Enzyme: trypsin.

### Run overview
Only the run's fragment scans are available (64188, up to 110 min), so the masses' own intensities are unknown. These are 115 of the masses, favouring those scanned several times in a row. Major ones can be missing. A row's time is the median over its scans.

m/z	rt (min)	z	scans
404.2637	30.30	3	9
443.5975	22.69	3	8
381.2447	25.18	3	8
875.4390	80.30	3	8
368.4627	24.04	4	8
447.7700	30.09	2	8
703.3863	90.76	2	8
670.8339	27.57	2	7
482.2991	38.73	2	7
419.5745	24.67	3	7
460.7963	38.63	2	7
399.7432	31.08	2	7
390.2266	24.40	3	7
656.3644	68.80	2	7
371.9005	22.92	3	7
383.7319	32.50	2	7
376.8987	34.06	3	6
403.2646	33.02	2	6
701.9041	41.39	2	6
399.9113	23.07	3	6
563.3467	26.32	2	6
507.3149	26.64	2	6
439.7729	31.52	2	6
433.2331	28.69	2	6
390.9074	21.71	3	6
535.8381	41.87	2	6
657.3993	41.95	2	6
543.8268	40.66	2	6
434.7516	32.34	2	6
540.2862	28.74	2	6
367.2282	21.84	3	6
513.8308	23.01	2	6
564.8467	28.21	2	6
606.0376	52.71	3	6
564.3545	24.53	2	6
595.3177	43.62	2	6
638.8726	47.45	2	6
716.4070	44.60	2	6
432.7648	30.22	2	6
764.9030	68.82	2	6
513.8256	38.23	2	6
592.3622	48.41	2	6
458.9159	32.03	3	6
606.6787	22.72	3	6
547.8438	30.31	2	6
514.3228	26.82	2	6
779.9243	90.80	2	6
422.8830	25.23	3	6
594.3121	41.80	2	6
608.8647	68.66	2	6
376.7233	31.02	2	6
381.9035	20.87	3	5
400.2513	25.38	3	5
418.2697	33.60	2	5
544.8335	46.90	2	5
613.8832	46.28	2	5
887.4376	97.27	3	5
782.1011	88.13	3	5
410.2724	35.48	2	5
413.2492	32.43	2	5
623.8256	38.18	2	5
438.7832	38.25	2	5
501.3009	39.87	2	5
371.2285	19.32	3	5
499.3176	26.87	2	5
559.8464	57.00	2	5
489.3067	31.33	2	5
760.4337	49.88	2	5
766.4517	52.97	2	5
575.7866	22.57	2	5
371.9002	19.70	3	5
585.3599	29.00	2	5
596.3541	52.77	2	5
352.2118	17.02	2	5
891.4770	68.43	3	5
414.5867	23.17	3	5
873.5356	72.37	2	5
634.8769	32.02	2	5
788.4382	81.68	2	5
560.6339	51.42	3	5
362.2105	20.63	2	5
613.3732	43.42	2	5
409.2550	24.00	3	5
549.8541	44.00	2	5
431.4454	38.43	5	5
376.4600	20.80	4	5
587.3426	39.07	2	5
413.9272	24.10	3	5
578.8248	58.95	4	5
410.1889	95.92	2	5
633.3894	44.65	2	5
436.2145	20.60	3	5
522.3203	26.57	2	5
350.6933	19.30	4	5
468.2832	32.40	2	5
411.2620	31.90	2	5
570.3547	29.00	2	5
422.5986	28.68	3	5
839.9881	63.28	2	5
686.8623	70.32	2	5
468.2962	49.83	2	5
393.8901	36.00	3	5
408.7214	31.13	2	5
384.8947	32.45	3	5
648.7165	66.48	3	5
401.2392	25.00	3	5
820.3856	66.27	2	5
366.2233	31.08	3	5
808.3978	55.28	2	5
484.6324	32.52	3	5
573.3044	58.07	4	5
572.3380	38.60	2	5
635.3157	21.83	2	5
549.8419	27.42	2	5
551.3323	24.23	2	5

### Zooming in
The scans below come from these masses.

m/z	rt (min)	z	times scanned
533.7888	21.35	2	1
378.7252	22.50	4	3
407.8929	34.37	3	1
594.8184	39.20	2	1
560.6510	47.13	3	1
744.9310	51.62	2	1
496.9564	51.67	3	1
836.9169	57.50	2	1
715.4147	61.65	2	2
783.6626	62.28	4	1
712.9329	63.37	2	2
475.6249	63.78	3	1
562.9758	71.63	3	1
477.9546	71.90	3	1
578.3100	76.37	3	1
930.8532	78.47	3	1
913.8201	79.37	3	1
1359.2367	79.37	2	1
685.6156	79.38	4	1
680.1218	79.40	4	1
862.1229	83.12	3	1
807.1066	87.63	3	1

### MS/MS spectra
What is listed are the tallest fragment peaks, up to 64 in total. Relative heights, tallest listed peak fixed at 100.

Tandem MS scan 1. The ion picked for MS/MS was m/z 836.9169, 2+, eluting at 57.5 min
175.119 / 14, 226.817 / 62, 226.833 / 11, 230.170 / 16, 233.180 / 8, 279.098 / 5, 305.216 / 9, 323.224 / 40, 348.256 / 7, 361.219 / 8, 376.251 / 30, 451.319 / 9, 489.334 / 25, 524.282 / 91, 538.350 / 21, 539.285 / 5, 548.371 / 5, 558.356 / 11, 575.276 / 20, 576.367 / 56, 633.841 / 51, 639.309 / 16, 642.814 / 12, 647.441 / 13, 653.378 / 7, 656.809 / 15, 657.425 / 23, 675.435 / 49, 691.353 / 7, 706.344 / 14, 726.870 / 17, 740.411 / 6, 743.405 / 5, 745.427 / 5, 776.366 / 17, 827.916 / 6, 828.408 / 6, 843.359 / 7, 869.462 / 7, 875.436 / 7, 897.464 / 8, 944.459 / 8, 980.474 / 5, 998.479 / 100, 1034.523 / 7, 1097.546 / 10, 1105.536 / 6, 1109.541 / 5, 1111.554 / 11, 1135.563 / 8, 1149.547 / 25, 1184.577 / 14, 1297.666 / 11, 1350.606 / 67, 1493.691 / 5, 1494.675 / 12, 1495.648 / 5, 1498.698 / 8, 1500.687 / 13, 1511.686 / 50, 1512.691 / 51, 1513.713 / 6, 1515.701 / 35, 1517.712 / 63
Identified fragments: {"175.119": "y1", "361.219": "y3", "524.282": "y4", "639.309": "y5", "776.366": "y6", "875.436": "y7", "897.464": "b6", "1034.523": "b7", "1149.547": "b8", "575.276": "b8^2", "656.809": "b9^2", "706.344": "b10^2", "944.459": "y8-H2O", "869.462": "a6", "827.916": "precursor-H2O^2", "828.408": "precursor-NH3^2", "305.216": "whole tag"}
ID: (+304.21)-GYADSVHDYVSR (99%)

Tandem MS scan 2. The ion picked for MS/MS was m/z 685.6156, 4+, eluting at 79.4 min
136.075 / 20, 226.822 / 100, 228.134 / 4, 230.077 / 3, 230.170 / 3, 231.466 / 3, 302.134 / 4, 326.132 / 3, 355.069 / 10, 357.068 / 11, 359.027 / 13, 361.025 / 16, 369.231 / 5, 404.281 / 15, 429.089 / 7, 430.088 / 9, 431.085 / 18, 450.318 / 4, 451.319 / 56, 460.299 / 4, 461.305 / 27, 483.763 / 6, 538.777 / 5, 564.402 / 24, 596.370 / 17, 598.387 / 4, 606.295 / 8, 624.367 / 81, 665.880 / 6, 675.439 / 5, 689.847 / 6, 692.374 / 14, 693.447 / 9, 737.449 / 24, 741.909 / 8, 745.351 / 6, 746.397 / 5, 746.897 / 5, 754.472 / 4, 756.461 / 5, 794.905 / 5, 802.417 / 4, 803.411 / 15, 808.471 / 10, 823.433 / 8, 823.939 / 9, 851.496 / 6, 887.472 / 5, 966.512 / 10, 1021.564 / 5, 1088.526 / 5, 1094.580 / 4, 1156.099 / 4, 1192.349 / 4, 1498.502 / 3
Identified fragments: {"451.319": "y1", "564.402": "y2", "693.447": "y3", "692.374": "y9^2", "741.909": "y10^2", "823.433": "y11^2", "887.472": "y12^2", "404.281": "b1", "461.305": "b2", "624.367": "b3", "737.449": "b4", "851.496": "b5", "966.512": "b6", "1094.580": "b7", "675.439": "y3-H2O", "596.370": "a3", "228.134": "internal-IN", "230.077": "internal-ND", "136.075": "Imm-Y", "823.939": "y11^2 isotope"}
ID: (+304.21)-VGYINDQYVLNPTQDELK(+304.21) + a sodium ion in place of a proton (+21.982 Da) (site open) (90%)

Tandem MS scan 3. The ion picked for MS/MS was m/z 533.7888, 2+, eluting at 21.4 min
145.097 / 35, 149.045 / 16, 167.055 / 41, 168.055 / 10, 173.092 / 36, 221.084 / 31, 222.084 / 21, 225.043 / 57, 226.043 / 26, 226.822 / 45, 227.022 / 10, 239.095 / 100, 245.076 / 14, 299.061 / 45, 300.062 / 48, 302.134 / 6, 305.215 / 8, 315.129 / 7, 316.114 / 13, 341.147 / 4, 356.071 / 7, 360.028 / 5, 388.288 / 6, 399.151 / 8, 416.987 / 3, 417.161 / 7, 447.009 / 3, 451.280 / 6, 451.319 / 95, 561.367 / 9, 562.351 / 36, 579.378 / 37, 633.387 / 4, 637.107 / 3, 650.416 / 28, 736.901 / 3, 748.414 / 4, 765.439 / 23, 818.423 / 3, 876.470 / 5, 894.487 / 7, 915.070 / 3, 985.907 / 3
Identified fragments: {"451.319": "y1", "579.378": "y2", "650.416": "y3", "765.439": "y4", "894.487": "y5", "173.092": "b2", "302.134": "b3", "417.161": "b4", "561.367": "y2-H2O", "562.351": "y2-NH3", "633.387": "y3-NH3", "748.414": "y4-NH3", "876.470": "y5-H2O", "399.151": "b4-H2O", "145.097": "a2", "315.129": "internal-DAQ", "316.114": "internal-AED", "305.215": "whole tag"}
ID: TAEDAQK(+304.21) (99%)

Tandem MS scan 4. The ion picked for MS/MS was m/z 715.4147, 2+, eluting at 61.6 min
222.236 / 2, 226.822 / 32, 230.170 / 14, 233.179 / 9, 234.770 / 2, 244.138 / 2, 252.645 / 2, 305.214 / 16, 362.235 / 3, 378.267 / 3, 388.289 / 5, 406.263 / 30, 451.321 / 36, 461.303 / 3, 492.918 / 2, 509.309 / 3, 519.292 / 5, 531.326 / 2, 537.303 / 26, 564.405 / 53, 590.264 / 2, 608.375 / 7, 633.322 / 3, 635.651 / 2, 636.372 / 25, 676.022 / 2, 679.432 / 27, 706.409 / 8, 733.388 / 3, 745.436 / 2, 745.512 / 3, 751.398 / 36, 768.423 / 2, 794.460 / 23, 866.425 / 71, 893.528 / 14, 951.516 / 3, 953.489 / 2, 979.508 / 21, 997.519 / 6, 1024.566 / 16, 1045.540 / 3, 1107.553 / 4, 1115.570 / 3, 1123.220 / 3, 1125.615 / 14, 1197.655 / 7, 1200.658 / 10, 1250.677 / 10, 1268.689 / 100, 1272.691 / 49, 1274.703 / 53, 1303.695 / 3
Identified fragments: {"451.321": "y1", "564.405": "y2", "679.432": "y3", "794.460": "y4", "893.528": "y5", "1024.566": "y6", "406.263": "b1", "537.303": "b2", "636.372": "b3", "751.398": "b4", "866.425": "b5", "979.508": "b6", "519.292": "b2-H2O", "733.388": "b4-H2O", "378.267": "a1", "509.309": "a2", "608.375": "a3", "951.516": "a6", "706.409": "precursor-H2O^2", "305.214": "whole tag"}
ID: (+304.21)-TMVDDLK(+304.21) (99%)

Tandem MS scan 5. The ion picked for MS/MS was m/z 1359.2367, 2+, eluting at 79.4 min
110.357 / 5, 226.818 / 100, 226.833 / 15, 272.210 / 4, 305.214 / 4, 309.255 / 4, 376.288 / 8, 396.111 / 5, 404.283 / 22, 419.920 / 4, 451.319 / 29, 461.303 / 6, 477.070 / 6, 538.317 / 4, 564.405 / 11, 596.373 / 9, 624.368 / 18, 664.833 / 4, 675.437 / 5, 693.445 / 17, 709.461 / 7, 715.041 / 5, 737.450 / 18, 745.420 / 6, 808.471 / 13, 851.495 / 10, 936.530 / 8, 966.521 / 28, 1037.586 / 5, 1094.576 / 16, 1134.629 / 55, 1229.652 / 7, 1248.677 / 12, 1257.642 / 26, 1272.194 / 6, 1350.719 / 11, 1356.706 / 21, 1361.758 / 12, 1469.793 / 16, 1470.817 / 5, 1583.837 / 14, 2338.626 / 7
Relative to scan 2, this peptide measures about 21.97 Da lighter. Shared peaks include that scan's b3, b4, b5, b6, b7, y1, y2 and y3.
Identified fragments: {"451.319": "y1", "564.405": "y2", "693.445": "y3", "808.471": "y4", "936.530": "y5", "1037.586": "y6", "1134.629": "y7", "1248.677": "y8", "1361.758": "y9", "404.283": "b1", "461.303": "b2", "624.368": "b3", "737.450": "b4", "851.495": "b5", "966.521": "b6", "1094.576": "b7", "1257.642": "b8", "1356.706": "b9", "1469.793": "b10", "1583.837": "b11", "675.437": "y3-H2O", "376.288": "a1", "596.373": "a3", "709.461": "a4", "1229.652": "a8", "1350.719": "precursor-NH3^2", "305.214": "whole tag"}
ID: (+304.21)-VGYINDQYVLNPTQDELK(+304.21) (99%)

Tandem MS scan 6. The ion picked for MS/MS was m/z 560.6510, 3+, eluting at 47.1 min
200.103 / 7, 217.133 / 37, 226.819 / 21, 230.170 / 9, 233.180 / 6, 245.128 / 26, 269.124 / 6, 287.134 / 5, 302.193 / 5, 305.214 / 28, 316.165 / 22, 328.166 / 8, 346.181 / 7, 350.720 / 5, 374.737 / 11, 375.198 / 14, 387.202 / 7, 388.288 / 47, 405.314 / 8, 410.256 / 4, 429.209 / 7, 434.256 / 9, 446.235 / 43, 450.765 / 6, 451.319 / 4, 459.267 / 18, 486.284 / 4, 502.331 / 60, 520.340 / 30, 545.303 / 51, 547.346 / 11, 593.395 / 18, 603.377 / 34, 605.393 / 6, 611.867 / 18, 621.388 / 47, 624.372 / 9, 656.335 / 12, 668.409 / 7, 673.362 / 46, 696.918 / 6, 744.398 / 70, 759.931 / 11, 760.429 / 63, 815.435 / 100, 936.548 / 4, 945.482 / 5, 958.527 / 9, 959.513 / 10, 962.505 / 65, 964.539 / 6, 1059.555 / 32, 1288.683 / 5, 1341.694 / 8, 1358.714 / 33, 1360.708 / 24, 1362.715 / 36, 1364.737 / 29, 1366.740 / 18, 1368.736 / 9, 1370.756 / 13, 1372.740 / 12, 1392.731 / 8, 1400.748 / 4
Identified fragments: {"375.198": "y3", "446.235": "y4", "545.303": "y5", "673.362": "y6", "744.398": "y7", "815.435": "y8", "962.505": "y9", "1059.555": "y10", "520.340": "b2", "621.388": "b3", "936.548": "b6", "287.134": "y2-NH3", "429.209": "y4-NH3", "656.335": "y6-NH3", "945.482": "y9-NH3", "502.331": "b2-H2O", "603.377": "b3-H2O", "302.193": "b3-H2O^2", "350.720": "b4-H2O^2", "405.314": "a1", "593.395": "a3", "200.103": "internal-AQ", "217.133": "internal-PF-CO", "245.128": "internal-PF", "316.165": "internal-PFA", "387.202": "internal-PFAA", "305.214": "whole tag"}
ID: K(+304.21)STPFAAQVAAER (95%); alternatively (+304.21)-KSTPFAAQVAAER (5%)
The fragments leave the site open.

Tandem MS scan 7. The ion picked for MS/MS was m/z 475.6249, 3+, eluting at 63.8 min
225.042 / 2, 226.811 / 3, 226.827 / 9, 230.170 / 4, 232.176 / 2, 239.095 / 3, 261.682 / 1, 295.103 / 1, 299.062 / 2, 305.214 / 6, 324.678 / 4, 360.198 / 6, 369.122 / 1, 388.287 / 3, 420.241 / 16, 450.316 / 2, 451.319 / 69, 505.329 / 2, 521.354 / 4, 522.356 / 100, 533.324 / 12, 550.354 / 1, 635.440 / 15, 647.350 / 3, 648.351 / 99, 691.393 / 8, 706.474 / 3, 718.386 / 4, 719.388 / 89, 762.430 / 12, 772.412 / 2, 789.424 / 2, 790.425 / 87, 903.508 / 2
Identified fragments: {"451.319": "y1", "522.356": "y2", "261.682": "y2^2", "635.440": "y3", "706.474": "y4", "420.241": "b1", "533.324": "b2", "648.351": "b3", "719.388": "b4", "790.425": "b5", "903.508": "b6", "772.412": "b5-H2O", "505.329": "a2", "691.393": "a4", "762.430": "a5", "305.214": "whole tag"}
ID: (+304.21)-DLDAALAK(+304.21) (99%)

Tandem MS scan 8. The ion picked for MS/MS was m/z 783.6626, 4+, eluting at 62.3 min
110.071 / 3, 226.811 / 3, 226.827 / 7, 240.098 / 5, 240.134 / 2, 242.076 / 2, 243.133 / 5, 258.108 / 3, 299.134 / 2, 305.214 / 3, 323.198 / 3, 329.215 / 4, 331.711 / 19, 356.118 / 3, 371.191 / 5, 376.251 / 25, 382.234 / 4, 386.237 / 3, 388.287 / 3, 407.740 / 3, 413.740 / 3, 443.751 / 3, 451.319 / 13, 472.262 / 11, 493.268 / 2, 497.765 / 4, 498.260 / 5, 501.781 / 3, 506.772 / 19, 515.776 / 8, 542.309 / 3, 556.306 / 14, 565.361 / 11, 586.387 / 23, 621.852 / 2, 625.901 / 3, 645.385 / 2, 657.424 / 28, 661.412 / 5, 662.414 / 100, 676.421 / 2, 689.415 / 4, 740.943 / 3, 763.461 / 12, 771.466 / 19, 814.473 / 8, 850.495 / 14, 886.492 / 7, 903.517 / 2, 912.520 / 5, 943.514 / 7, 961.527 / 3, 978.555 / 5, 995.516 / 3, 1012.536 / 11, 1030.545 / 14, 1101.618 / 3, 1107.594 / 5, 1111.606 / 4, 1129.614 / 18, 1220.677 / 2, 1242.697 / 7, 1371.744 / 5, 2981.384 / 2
Identified fragments: {"625.901": "b6^2", "676.421": "b7^2", "740.943": "b8^2", "912.520": "b11^2", "903.517": "b11-H2O^2", "305.214": "whole tag"}
ID: (+304.21)-LSIK(+304.21)EATEQSQPAAAPEAPAAEQGE (60%)

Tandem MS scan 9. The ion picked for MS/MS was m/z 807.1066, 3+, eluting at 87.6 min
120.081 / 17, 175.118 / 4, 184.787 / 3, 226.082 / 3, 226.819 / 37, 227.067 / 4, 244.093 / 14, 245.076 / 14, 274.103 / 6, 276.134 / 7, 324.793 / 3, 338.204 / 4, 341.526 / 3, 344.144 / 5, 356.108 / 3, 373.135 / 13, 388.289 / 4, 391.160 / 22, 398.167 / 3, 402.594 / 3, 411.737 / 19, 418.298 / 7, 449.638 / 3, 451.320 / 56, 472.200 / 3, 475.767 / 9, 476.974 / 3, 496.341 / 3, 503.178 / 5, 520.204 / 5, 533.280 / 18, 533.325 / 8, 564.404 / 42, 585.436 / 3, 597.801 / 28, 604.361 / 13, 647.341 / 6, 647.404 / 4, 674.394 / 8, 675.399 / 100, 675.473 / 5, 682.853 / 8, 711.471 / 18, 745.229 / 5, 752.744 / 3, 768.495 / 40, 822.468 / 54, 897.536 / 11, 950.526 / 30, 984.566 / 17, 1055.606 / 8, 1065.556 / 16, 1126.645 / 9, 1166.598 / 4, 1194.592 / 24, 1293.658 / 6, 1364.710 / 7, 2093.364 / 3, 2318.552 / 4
Identified fragments: {"451.320": "y1", "564.404": "y2", "711.471": "y3", "768.495": "y4", "897.536": "y5", "984.566": "y6", "1055.606": "y7", "1126.645": "y8", "418.298": "b1", "533.325": "b2", "604.361": "b3", "675.399": "b4", "822.468": "b5", "950.526": "b6", "1065.556": "b7", "1194.592": "b8", "1293.658": "b9", "1364.710": "b10", "647.404": "a4", "1166.598": "a8", "227.067": "internal-DE-H2O", "244.093": "internal-QD", "245.076": "internal-DE", "274.103": "internal-SEG", "276.134": "internal-FQ", "344.144": "internal-DEV", "373.135": "internal-QDE", "391.160": "internal-FQD", "520.204": "internal-FQDE", "120.081": "Imm-F"}
ID: (+304.21)-IDAAFQDEVAASEGFLK(+304.21) (99%)

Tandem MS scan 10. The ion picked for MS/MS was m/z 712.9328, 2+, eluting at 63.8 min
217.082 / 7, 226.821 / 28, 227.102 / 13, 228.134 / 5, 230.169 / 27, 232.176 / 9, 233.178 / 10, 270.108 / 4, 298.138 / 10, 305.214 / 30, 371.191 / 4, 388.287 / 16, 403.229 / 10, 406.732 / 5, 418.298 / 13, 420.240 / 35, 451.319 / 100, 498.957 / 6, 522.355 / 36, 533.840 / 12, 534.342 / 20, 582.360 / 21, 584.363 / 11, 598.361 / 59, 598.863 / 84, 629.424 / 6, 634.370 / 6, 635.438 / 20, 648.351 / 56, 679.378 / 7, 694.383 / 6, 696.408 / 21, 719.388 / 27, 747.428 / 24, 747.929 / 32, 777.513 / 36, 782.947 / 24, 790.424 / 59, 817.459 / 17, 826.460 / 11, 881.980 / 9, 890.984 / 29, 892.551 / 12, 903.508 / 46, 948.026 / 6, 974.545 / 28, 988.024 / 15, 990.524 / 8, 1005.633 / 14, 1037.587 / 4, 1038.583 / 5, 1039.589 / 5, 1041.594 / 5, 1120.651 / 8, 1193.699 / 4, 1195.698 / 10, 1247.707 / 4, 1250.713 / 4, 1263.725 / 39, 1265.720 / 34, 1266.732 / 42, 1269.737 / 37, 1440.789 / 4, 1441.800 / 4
Same neutral mass as scan 7, in a different charge state and at about the same time. Recurring here: scan 7's b1, b3, b4, b5, b6, y1, y2 and y3.
Identified fragments: {"451.319": "y1", "522.355": "y2", "635.438": "y3", "777.513": "y5", "1005.633": "y7", "420.240": "b1", "648.351": "b3", "719.388": "b4", "790.424": "b5", "903.508": "b6", "974.545": "b7", "371.191": "internal-LDAA", "305.214": "whole tag"}
ID: (+304.21)-DLDAALAK(+304.21) (99%)

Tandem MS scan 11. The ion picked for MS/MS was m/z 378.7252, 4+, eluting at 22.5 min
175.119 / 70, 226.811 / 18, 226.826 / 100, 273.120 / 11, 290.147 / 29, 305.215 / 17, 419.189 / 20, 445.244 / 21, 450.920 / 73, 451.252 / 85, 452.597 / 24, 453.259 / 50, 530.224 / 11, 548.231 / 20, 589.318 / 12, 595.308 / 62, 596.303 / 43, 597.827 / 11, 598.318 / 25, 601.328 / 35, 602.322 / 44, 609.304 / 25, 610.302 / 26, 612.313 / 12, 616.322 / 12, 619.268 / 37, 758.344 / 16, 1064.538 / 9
Identified fragments: {"175.119": "y1", "290.147": "y2", "419.189": "y3", "548.231": "y4", "619.268": "y5", "273.120": "y2-NH3", "530.224": "y4-H2O", "758.344": "y6-NH3", "305.215": "whole tag"}
ID: (+304.21)-K(+304.21)RAEEDR (98%)

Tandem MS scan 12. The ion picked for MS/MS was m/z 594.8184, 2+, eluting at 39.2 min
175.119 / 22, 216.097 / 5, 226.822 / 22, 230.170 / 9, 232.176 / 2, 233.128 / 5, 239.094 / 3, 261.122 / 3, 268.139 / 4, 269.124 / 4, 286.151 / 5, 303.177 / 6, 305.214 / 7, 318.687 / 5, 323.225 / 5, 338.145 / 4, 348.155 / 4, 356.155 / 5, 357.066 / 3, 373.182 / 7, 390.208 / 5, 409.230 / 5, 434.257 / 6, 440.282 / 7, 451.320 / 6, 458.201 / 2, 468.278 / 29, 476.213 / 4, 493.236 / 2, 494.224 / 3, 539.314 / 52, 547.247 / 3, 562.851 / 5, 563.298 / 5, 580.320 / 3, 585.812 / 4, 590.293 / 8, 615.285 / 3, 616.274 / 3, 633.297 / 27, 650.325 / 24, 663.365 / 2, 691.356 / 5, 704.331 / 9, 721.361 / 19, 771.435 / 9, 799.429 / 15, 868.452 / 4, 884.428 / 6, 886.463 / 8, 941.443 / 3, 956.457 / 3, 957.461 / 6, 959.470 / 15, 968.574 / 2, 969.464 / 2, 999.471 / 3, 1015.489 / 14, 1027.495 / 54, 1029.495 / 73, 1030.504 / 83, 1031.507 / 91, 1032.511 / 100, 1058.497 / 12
Identified fragments: {"175.119": "y1", "303.177": "y2", "390.208": "y3", "650.325": "y5", "721.361": "y6", "468.278": "b1", "539.314": "b2", "799.429": "b4", "886.463": "b5", "286.151": "y2-NH3", "373.182": "y3-NH3", "633.297": "y5-NH3", "704.331": "y6-NH3", "868.452": "b5-H2O", "440.282": "a1", "771.435": "a4", "585.812": "precursor-H2O^2", "348.155": "internal-PYS", "476.213": "internal-PYSQ", "305.214": "whole tag"}
ID: (+304.21)-YAPYSQR (85%)

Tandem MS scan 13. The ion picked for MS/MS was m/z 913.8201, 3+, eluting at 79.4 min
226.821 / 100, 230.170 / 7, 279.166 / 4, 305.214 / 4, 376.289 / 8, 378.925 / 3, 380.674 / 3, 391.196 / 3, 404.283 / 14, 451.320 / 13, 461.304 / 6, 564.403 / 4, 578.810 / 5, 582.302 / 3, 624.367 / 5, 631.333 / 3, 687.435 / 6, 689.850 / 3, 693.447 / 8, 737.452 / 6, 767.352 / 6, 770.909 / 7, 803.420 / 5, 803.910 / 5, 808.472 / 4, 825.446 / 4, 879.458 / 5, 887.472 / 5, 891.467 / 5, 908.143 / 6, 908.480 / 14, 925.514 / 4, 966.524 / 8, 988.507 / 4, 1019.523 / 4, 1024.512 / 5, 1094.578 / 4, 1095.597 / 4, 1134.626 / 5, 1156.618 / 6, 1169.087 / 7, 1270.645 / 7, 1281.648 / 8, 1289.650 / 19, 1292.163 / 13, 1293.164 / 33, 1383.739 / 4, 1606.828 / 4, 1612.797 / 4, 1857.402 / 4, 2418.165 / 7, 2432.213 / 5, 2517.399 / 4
Same neutral mass as scan 2, at another charge and at about the same time. Recurring here: that scan's b3, b4, b6, b7, y1, y2, y3 and y12^2.
Identified fragments: {"451.320": "y1", "564.403": "y2", "693.447": "y3", "1156.618": "y7", "578.810": "y7^2", "1270.645": "y8", "1383.739": "y9", "887.472": "y12^2", "404.283": "b1", "461.304": "b2", "624.367": "b3", "737.452": "b4", "966.524": "b6", "1094.578": "b7", "376.289": "a1", "908.143": "precursor-NH3^3", "391.196": "internal-YIN", "305.214": "whole tag", "908.480": "precursor-NH3^3 isotope"}
ID: (+304.21)-VGYINDQYVLNPTQDELK(+304.21) plus a sodium ion in place of a proton (+21.982 Da), site not determined (90%)

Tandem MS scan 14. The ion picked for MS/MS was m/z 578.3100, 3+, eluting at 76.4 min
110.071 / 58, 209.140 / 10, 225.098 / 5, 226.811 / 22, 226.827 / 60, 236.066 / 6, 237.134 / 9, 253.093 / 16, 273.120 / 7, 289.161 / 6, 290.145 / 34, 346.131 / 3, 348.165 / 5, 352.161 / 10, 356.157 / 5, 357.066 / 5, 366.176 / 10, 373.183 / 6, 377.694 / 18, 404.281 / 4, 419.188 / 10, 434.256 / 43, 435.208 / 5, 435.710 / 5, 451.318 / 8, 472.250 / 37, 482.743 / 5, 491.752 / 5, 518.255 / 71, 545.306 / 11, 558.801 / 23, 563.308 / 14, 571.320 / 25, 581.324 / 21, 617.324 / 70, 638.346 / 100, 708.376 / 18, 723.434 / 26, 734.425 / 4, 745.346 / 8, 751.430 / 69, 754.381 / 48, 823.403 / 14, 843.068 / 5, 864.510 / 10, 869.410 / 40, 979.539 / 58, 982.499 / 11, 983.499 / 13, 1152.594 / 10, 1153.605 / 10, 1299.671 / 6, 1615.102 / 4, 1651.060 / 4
Identified fragments: {"290.145": "y2", "419.188": "y3", "518.255": "y4", "617.324": "y5", "754.381": "y6", "377.694": "y6^2", "869.410": "y7", "435.208": "y7^2", "982.499": "y8", "491.752": "y8^2", "1152.594": "y10", "1299.671": "y11", "434.256": "b1", "581.324": "b2", "638.346": "b3", "751.430": "b4", "864.510": "b5", "979.539": "b6", "558.801": "b7^2", "273.120": "y2-NH3", "482.743": "y8-H2O^2", "563.308": "b2-H2O", "723.434": "a4", "209.140": "internal-HV-CO", "225.098": "internal-DH-CO", "237.134": "internal-HV", "253.093": "internal-DH", "352.161": "internal-DHV", "366.176": "internal-LDH", "110.071": "Imm-H", "435.710": "y7^2 isotope", "983.499": "y8 isotope", "1153.605": "y10 isotope"}
ID: (+304.21)-EFGLLDHVVES(+27.99)R (45%); alternatively (+304.21)-EFGLIDHVVES(+27.99)R (45%)
I/L variants: identical fragment masses.

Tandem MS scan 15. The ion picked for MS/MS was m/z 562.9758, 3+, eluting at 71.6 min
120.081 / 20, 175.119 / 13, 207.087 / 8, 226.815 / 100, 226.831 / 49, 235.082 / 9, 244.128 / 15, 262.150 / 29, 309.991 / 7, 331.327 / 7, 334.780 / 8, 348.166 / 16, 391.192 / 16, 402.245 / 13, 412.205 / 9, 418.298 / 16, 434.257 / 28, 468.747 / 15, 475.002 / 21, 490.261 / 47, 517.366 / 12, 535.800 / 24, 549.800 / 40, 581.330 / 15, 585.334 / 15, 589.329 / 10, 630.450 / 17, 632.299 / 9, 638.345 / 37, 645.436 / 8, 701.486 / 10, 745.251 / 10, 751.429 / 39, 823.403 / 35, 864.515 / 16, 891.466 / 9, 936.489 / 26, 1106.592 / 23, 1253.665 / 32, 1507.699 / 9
Identified fragments: {"175.119": "y1", "262.150": "y2", "391.192": "y3", "490.261": "y4", "589.329": "y5", "823.403": "y7", "412.205": "y7^2", "936.489": "y8", "468.747": "y8^2", "1106.592": "y10", "1253.665": "y11", "434.257": "b1", "581.330": "b2", "638.345": "b3", "751.429": "b4", "864.515": "b5", "549.800": "b7^2", "207.087": "internal-D(-18.01)H-CO", "235.082": "internal-D(-18.01)H", "348.166": "internal-LD(-18.01)H", "120.081": "Imm-F"}
ID: (+304.21)-EFGLLD(-18.01)HVVESR (45%); alternatively (+304.21)-EFGLID(-18.01)HVVESR (45%)
I/L variants: identical fragment masses.

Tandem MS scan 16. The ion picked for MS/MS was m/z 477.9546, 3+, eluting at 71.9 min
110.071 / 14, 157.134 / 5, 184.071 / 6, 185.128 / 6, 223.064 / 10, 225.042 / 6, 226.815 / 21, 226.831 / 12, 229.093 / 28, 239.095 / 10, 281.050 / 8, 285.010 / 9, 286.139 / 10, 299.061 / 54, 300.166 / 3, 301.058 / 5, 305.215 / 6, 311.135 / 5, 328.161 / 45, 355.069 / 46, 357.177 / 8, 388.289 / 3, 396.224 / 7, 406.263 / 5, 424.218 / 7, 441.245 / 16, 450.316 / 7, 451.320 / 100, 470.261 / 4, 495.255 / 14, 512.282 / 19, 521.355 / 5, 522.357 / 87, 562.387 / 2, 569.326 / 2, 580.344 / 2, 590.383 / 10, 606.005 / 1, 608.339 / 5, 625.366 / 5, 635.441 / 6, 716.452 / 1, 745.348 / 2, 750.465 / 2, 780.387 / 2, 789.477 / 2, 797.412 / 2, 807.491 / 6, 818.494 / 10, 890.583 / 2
Identified fragments: {"451.320": "y1", "522.357": "y2", "635.441": "y3", "750.465": "y4", "807.491": "y5", "229.093": "b2", "328.161": "b3", "441.245": "b4", "512.282": "b5", "625.366": "b6", "797.412": "b8", "789.477": "y5-H2O", "311.135": "b3-NH3", "424.218": "b4-NH3", "495.255": "b5-NH3", "608.339": "b6-NH3", "780.387": "b8-NH3", "300.166": "a3", "157.134": "internal-LA-CO", "185.128": "internal-LA", "286.139": "internal-LGD", "357.177": "internal-ALGD", "305.215": "whole tag"}
ID: NNVLALGDLAK(+304.21) (99%)

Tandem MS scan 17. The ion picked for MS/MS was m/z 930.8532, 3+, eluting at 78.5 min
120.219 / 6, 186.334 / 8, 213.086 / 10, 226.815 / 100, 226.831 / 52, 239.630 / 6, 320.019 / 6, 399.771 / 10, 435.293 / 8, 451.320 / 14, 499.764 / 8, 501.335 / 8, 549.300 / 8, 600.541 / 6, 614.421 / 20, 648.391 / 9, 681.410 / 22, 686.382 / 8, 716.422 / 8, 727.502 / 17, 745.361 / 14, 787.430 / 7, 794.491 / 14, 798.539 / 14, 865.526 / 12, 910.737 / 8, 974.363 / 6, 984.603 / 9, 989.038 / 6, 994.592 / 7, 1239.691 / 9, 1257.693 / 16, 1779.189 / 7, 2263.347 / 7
Identified fragments: {"451.320": "y1", "681.410": "y3", "794.491": "y4", "865.526": "y5", "501.335": "b2", "614.421": "b3", "727.502": "b4", "798.539": "b5", "984.603": "b7", "1257.693": "b10", "1239.691": "b10-H2O"}
ID: (+304.21)-PVILAADGSEPDLSQQALTEK(+304.21) (99%)

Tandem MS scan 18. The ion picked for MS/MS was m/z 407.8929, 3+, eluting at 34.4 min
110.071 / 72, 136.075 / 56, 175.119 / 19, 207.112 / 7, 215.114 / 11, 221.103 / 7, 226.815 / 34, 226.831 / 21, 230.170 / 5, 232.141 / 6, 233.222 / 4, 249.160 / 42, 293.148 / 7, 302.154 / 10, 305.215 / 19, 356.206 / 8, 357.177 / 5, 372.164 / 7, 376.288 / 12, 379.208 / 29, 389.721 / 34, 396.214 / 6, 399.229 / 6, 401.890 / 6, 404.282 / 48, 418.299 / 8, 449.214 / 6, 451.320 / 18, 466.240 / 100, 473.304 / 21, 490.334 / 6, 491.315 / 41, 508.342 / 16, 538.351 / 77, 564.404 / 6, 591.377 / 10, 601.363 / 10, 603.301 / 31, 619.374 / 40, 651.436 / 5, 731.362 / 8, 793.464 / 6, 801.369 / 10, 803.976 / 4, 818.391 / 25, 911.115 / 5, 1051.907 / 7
Identified fragments: {"175.119": "y1", "232.141": "y2", "379.208": "y3", "466.240": "y4", "603.301": "y5", "302.154": "y5^2", "731.362": "y6", "818.391": "y7", "404.282": "b1", "491.315": "b2", "619.374": "b3", "215.114": "y2-NH3", "449.214": "y4-NH3", "293.148": "y5-H2O^2", "357.177": "y6-H2O^2", "801.369": "y7-NH3", "473.304": "b2-H2O", "601.363": "b3-H2O", "376.288": "a1", "591.377": "a3", "401.890": "precursor-H2O^3", "372.164": "internal-HSF", "110.071": "Imm-H", "305.215": "whole tag"}
ID: (+304.21)-VSQHSFGR (99%)

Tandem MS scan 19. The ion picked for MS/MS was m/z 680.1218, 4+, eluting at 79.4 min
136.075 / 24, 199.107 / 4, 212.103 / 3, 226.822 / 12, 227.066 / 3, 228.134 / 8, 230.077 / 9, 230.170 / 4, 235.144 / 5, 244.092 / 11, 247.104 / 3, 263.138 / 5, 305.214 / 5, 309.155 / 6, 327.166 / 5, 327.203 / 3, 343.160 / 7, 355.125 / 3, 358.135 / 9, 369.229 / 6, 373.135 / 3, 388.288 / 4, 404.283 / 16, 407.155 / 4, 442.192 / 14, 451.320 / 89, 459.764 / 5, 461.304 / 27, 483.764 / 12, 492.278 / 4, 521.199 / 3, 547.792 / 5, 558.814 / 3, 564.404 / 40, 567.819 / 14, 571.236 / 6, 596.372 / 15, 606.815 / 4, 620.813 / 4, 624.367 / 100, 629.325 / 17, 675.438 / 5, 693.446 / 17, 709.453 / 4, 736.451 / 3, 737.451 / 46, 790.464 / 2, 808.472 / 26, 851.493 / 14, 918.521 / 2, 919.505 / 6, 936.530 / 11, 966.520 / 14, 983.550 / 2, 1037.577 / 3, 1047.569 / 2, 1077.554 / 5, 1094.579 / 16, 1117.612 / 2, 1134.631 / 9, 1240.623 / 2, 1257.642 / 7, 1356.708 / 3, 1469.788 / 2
The same neutral mass as scan 5, at another charge and at about the same time. Shared peaks include scan 5's b10, y1, y2, y3, y4, y5, y6 and y7.
Identified fragments: {"451.320": "y1", "564.404": "y2", "693.446": "y3", "808.472": "y4", "936.530": "y5", "1037.577": "y6", "1134.631": "y7", "567.819": "y7^2", "404.283": "b1", "461.304": "b2", "624.367": "b3", "737.451": "b4", "851.493": "b5", "966.520": "b6", "1094.579": "b7", "1257.642": "b8", "1356.708": "b9", "1469.788": "b10", "675.438": "y3-H2O", "790.464": "y4-H2O", "918.521": "y5-H2O", "919.505": "y5-NH3", "459.764": "y5-H2O^2", "1117.612": "y7-NH3", "558.814": "y7-H2O^2", "1077.554": "b7-NH3", "1240.623": "b8-NH3", "596.372": "a3", "709.453": "a4", "199.107": "internal-PT", "212.103": "internal-NP", "228.134": "internal-IN", "230.077": "internal-ND", "235.144": "internal-YV-CO", "244.092": "internal-DQ", "263.138": "internal-YV", "309.155": "internal-PTQ-H2O", "327.166": "internal-PTQ", "327.203": "internal-VLN", "343.160": "internal-IND", "355.125": "internal-QDE-H2O", "358.135": "internal-NDQ", "373.135": "internal-QDE", "407.155": "internal-DQY", "442.192": "internal-PTQD", "521.199": "internal-NDQY", "571.236": "internal-PTQDE", "136.075": "Imm-Y", "305.214": "whole tag"}
ID: (+304.21)-VGYINDQYVLNPTQDELK(+304.21) (99%)

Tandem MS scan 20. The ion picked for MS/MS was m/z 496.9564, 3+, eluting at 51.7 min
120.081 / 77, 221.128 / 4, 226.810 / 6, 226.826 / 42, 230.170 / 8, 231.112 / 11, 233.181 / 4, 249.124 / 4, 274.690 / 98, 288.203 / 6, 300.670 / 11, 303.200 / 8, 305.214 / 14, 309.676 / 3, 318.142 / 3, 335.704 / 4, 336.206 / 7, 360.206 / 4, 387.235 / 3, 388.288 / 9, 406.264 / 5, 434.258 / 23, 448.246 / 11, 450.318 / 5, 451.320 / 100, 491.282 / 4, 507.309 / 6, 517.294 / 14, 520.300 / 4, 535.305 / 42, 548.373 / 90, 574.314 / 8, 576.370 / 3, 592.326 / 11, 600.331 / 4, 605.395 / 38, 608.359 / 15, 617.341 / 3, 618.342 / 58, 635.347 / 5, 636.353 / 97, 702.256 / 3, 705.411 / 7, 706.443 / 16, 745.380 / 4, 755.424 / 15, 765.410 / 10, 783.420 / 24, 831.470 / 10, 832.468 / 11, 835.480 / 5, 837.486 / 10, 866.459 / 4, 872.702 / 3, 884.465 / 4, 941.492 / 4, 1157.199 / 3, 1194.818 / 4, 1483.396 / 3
Identified fragments: {"451.320": "y1", "548.373": "y2", "274.690": "y2^2", "605.395": "y3", "303.200": "y3^2", "706.443": "y4", "434.258": "b1", "535.305": "b2", "636.353": "b3", "783.420": "b4", "884.465": "b5", "941.492": "b6", "517.294": "b2-H2O", "618.342": "b3-H2O", "765.410": "b4-H2O", "866.459": "b5-H2O", "406.264": "a1", "507.309": "a2", "608.359": "a3", "755.424": "a4", "491.282": "precursor-NH3^3", "221.128": "internal-TF-CO", "231.112": "internal-TF-H2O", "249.124": "internal-TF", "120.081": "Imm-F", "305.214": "whole tag"}
ID: (+304.21)-ETTFTGPK(+304.21) (99%)

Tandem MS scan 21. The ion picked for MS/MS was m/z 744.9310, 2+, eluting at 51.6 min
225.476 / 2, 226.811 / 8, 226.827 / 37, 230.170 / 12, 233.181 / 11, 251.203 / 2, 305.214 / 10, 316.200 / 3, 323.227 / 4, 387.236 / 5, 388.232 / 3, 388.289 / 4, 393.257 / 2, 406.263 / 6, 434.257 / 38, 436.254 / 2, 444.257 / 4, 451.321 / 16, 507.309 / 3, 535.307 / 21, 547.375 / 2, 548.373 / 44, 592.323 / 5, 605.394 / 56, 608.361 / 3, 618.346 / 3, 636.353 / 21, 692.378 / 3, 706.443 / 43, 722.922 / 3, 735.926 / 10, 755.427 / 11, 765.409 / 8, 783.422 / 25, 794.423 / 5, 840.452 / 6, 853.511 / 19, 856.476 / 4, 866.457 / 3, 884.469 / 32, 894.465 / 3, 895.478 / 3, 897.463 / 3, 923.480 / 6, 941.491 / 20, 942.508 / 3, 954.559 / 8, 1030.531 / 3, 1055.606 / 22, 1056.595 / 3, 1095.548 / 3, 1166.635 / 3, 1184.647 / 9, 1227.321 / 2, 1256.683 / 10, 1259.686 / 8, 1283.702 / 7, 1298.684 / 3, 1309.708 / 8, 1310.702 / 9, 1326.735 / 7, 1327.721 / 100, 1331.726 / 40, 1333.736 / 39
Same neutral mass as scan 20, in a different charge state and at about the same time. Shared peaks include that scan's b3, b4, b5, b6, y1, y2, y3 and y4.
Identified fragments: {"451.321": "y1", "548.373": "y2", "605.394": "y3", "706.443": "y4", "853.511": "y5", "954.559": "y6", "1055.606": "y7", "434.257": "b1", "535.307": "b2", "636.353": "b3", "783.422": "b4", "884.469": "b5", "941.491": "b6", "618.346": "b3-H2O", "765.409": "b4-H2O", "866.457": "b5-H2O", "923.480": "b6-H2O", "406.263": "a1", "507.309": "a2", "608.361": "a3", "755.427": "a4", "856.476": "a5", "735.926": "precursor-H2O^2", "305.214": "whole tag"}
ID: (+304.21)-ETTFTGPK(+304.21) (99%)

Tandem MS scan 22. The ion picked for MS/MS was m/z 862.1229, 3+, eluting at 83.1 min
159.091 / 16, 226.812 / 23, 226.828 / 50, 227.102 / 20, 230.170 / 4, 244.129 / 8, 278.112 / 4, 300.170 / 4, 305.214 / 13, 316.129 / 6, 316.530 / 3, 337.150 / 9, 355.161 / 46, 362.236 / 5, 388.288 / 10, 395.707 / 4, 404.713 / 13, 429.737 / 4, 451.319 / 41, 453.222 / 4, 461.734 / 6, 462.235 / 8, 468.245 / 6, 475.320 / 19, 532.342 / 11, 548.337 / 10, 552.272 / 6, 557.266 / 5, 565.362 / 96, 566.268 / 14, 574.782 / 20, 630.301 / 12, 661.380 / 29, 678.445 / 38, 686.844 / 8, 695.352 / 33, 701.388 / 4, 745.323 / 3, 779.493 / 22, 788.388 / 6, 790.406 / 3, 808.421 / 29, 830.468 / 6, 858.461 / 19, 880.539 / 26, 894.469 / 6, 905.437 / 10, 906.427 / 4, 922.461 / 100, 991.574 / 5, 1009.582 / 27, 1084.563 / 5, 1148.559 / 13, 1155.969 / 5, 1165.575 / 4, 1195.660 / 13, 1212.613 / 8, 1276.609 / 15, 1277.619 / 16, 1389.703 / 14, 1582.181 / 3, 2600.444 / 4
Identified fragments: {"451.319": "y1", "565.362": "y2", "678.445": "y3", "779.493": "y4", "880.539": "y5", "1009.582": "y6", "1195.660": "y7", "362.236": "b1", "475.320": "b2", "532.342": "b3", "661.380": "b4", "808.421": "b5", "922.461": "b6", "1148.559": "b8", "1276.609": "b9", "1389.703": "b10", "548.337": "y2-NH3", "991.574": "y6-H2O", "790.406": "b5-H2O", "858.461": "b6-CH4SO", "905.437": "b6-NH3", "1084.563": "b8-CH4SO", "1212.613": "b9-CH4SO", "894.469": "a6", "227.102": "internal-PE", "300.170": "internal-LW", "316.129": "internal-WE", "337.150": "internal-PEQ-H2O", "355.161": "internal-PEQ", "468.245": "internal-PEQL", "159.091": "Imm-W", "305.214": "whole tag", "1277.619": "b9 isotope"}
ID: (+304.21)-GLGEM(+15.99)NPEQLWETTLNK(+304.21) (99%)

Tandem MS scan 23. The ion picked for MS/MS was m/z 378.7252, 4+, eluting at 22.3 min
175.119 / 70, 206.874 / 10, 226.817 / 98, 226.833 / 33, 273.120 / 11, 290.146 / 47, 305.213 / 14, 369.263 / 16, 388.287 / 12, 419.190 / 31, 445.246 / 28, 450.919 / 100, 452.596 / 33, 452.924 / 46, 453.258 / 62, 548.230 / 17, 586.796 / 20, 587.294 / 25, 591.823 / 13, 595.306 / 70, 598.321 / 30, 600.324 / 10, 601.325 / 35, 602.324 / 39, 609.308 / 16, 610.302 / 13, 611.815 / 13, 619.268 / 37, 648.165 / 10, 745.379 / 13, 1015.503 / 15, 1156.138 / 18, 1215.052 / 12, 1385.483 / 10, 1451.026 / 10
Same precursor as scan 11 and at about the same time. The peaks in common include that scan's y1, y2, y3, y4 and y5.
Identified fragments: {"175.119": "y1", "290.146": "y2", "419.190": "y3", "548.230": "y4", "619.268": "y5", "369.263": "b1^2", "273.120": "y2-NH3", "305.213": "whole tag"}
ID: (+304.21)-K(+304.21)RAEEDR (99%)

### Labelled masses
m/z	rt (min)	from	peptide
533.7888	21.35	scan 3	TAEDAQK(+304.21)
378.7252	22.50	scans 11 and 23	(+304.21)-K(+304.21)RAEEDR
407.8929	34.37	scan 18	(+304.21)-VSQHSFGR
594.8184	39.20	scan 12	(+304.21)-YAPYSQR
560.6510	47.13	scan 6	K(+304.21)STPFAAQVAAER (site uncertain)
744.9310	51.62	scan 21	(+304.21)-ETTFTGPK(+304.21)
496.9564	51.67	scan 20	(+304.21)-ETTFTGPK(+304.21)
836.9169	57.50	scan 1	(+304.21)-GYADSVHDYVSR
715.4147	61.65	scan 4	(+304.21)-TMVDDLK(+304.21)
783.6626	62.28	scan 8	(+304.21)-LSIK(+304.21)EATEQSQPAAAPEAPAAEQGE (uncertain)
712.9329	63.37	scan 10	(+304.21)-DLDAALAK(+304.21)
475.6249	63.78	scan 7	(+304.21)-DLDAALAK(+304.21)
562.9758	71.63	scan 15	(+304.21)-EFGLLD(-18.01)HVVESR (I or L uncertain)
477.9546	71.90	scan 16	NNVLALGDLAK(+304.21)
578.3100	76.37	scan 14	(+304.21)-EFGLLDHVVES(+27.99)R (I or L uncertain)
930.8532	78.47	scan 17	(+304.21)-PVILAADGSEPDLSQQALTEK(+304.21)
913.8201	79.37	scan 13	(+304.21)-VGYINDQYVLNPTQDELK(+304.21) and a sodium ion in place of a proton (+21.982 Da), position not fixed by the fragments
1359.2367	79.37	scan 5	(+304.21)-VGYINDQYVLNPTQDELK(+304.21)
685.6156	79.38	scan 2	(+304.21)-VGYINDQYVLNPTQDELK(+304.21) plus a sodium ion in place of a proton (+21.982 Da), site not determined
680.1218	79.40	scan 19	(+304.21)-VGYINDQYVLNPTQDELK(+304.21)
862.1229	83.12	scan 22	(+304.21)-GLGEM(+15.99)NPEQLWETTLNK(+304.21)
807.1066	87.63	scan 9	(+304.21)-IDAAFQDEVAASEGFLK(+304.21)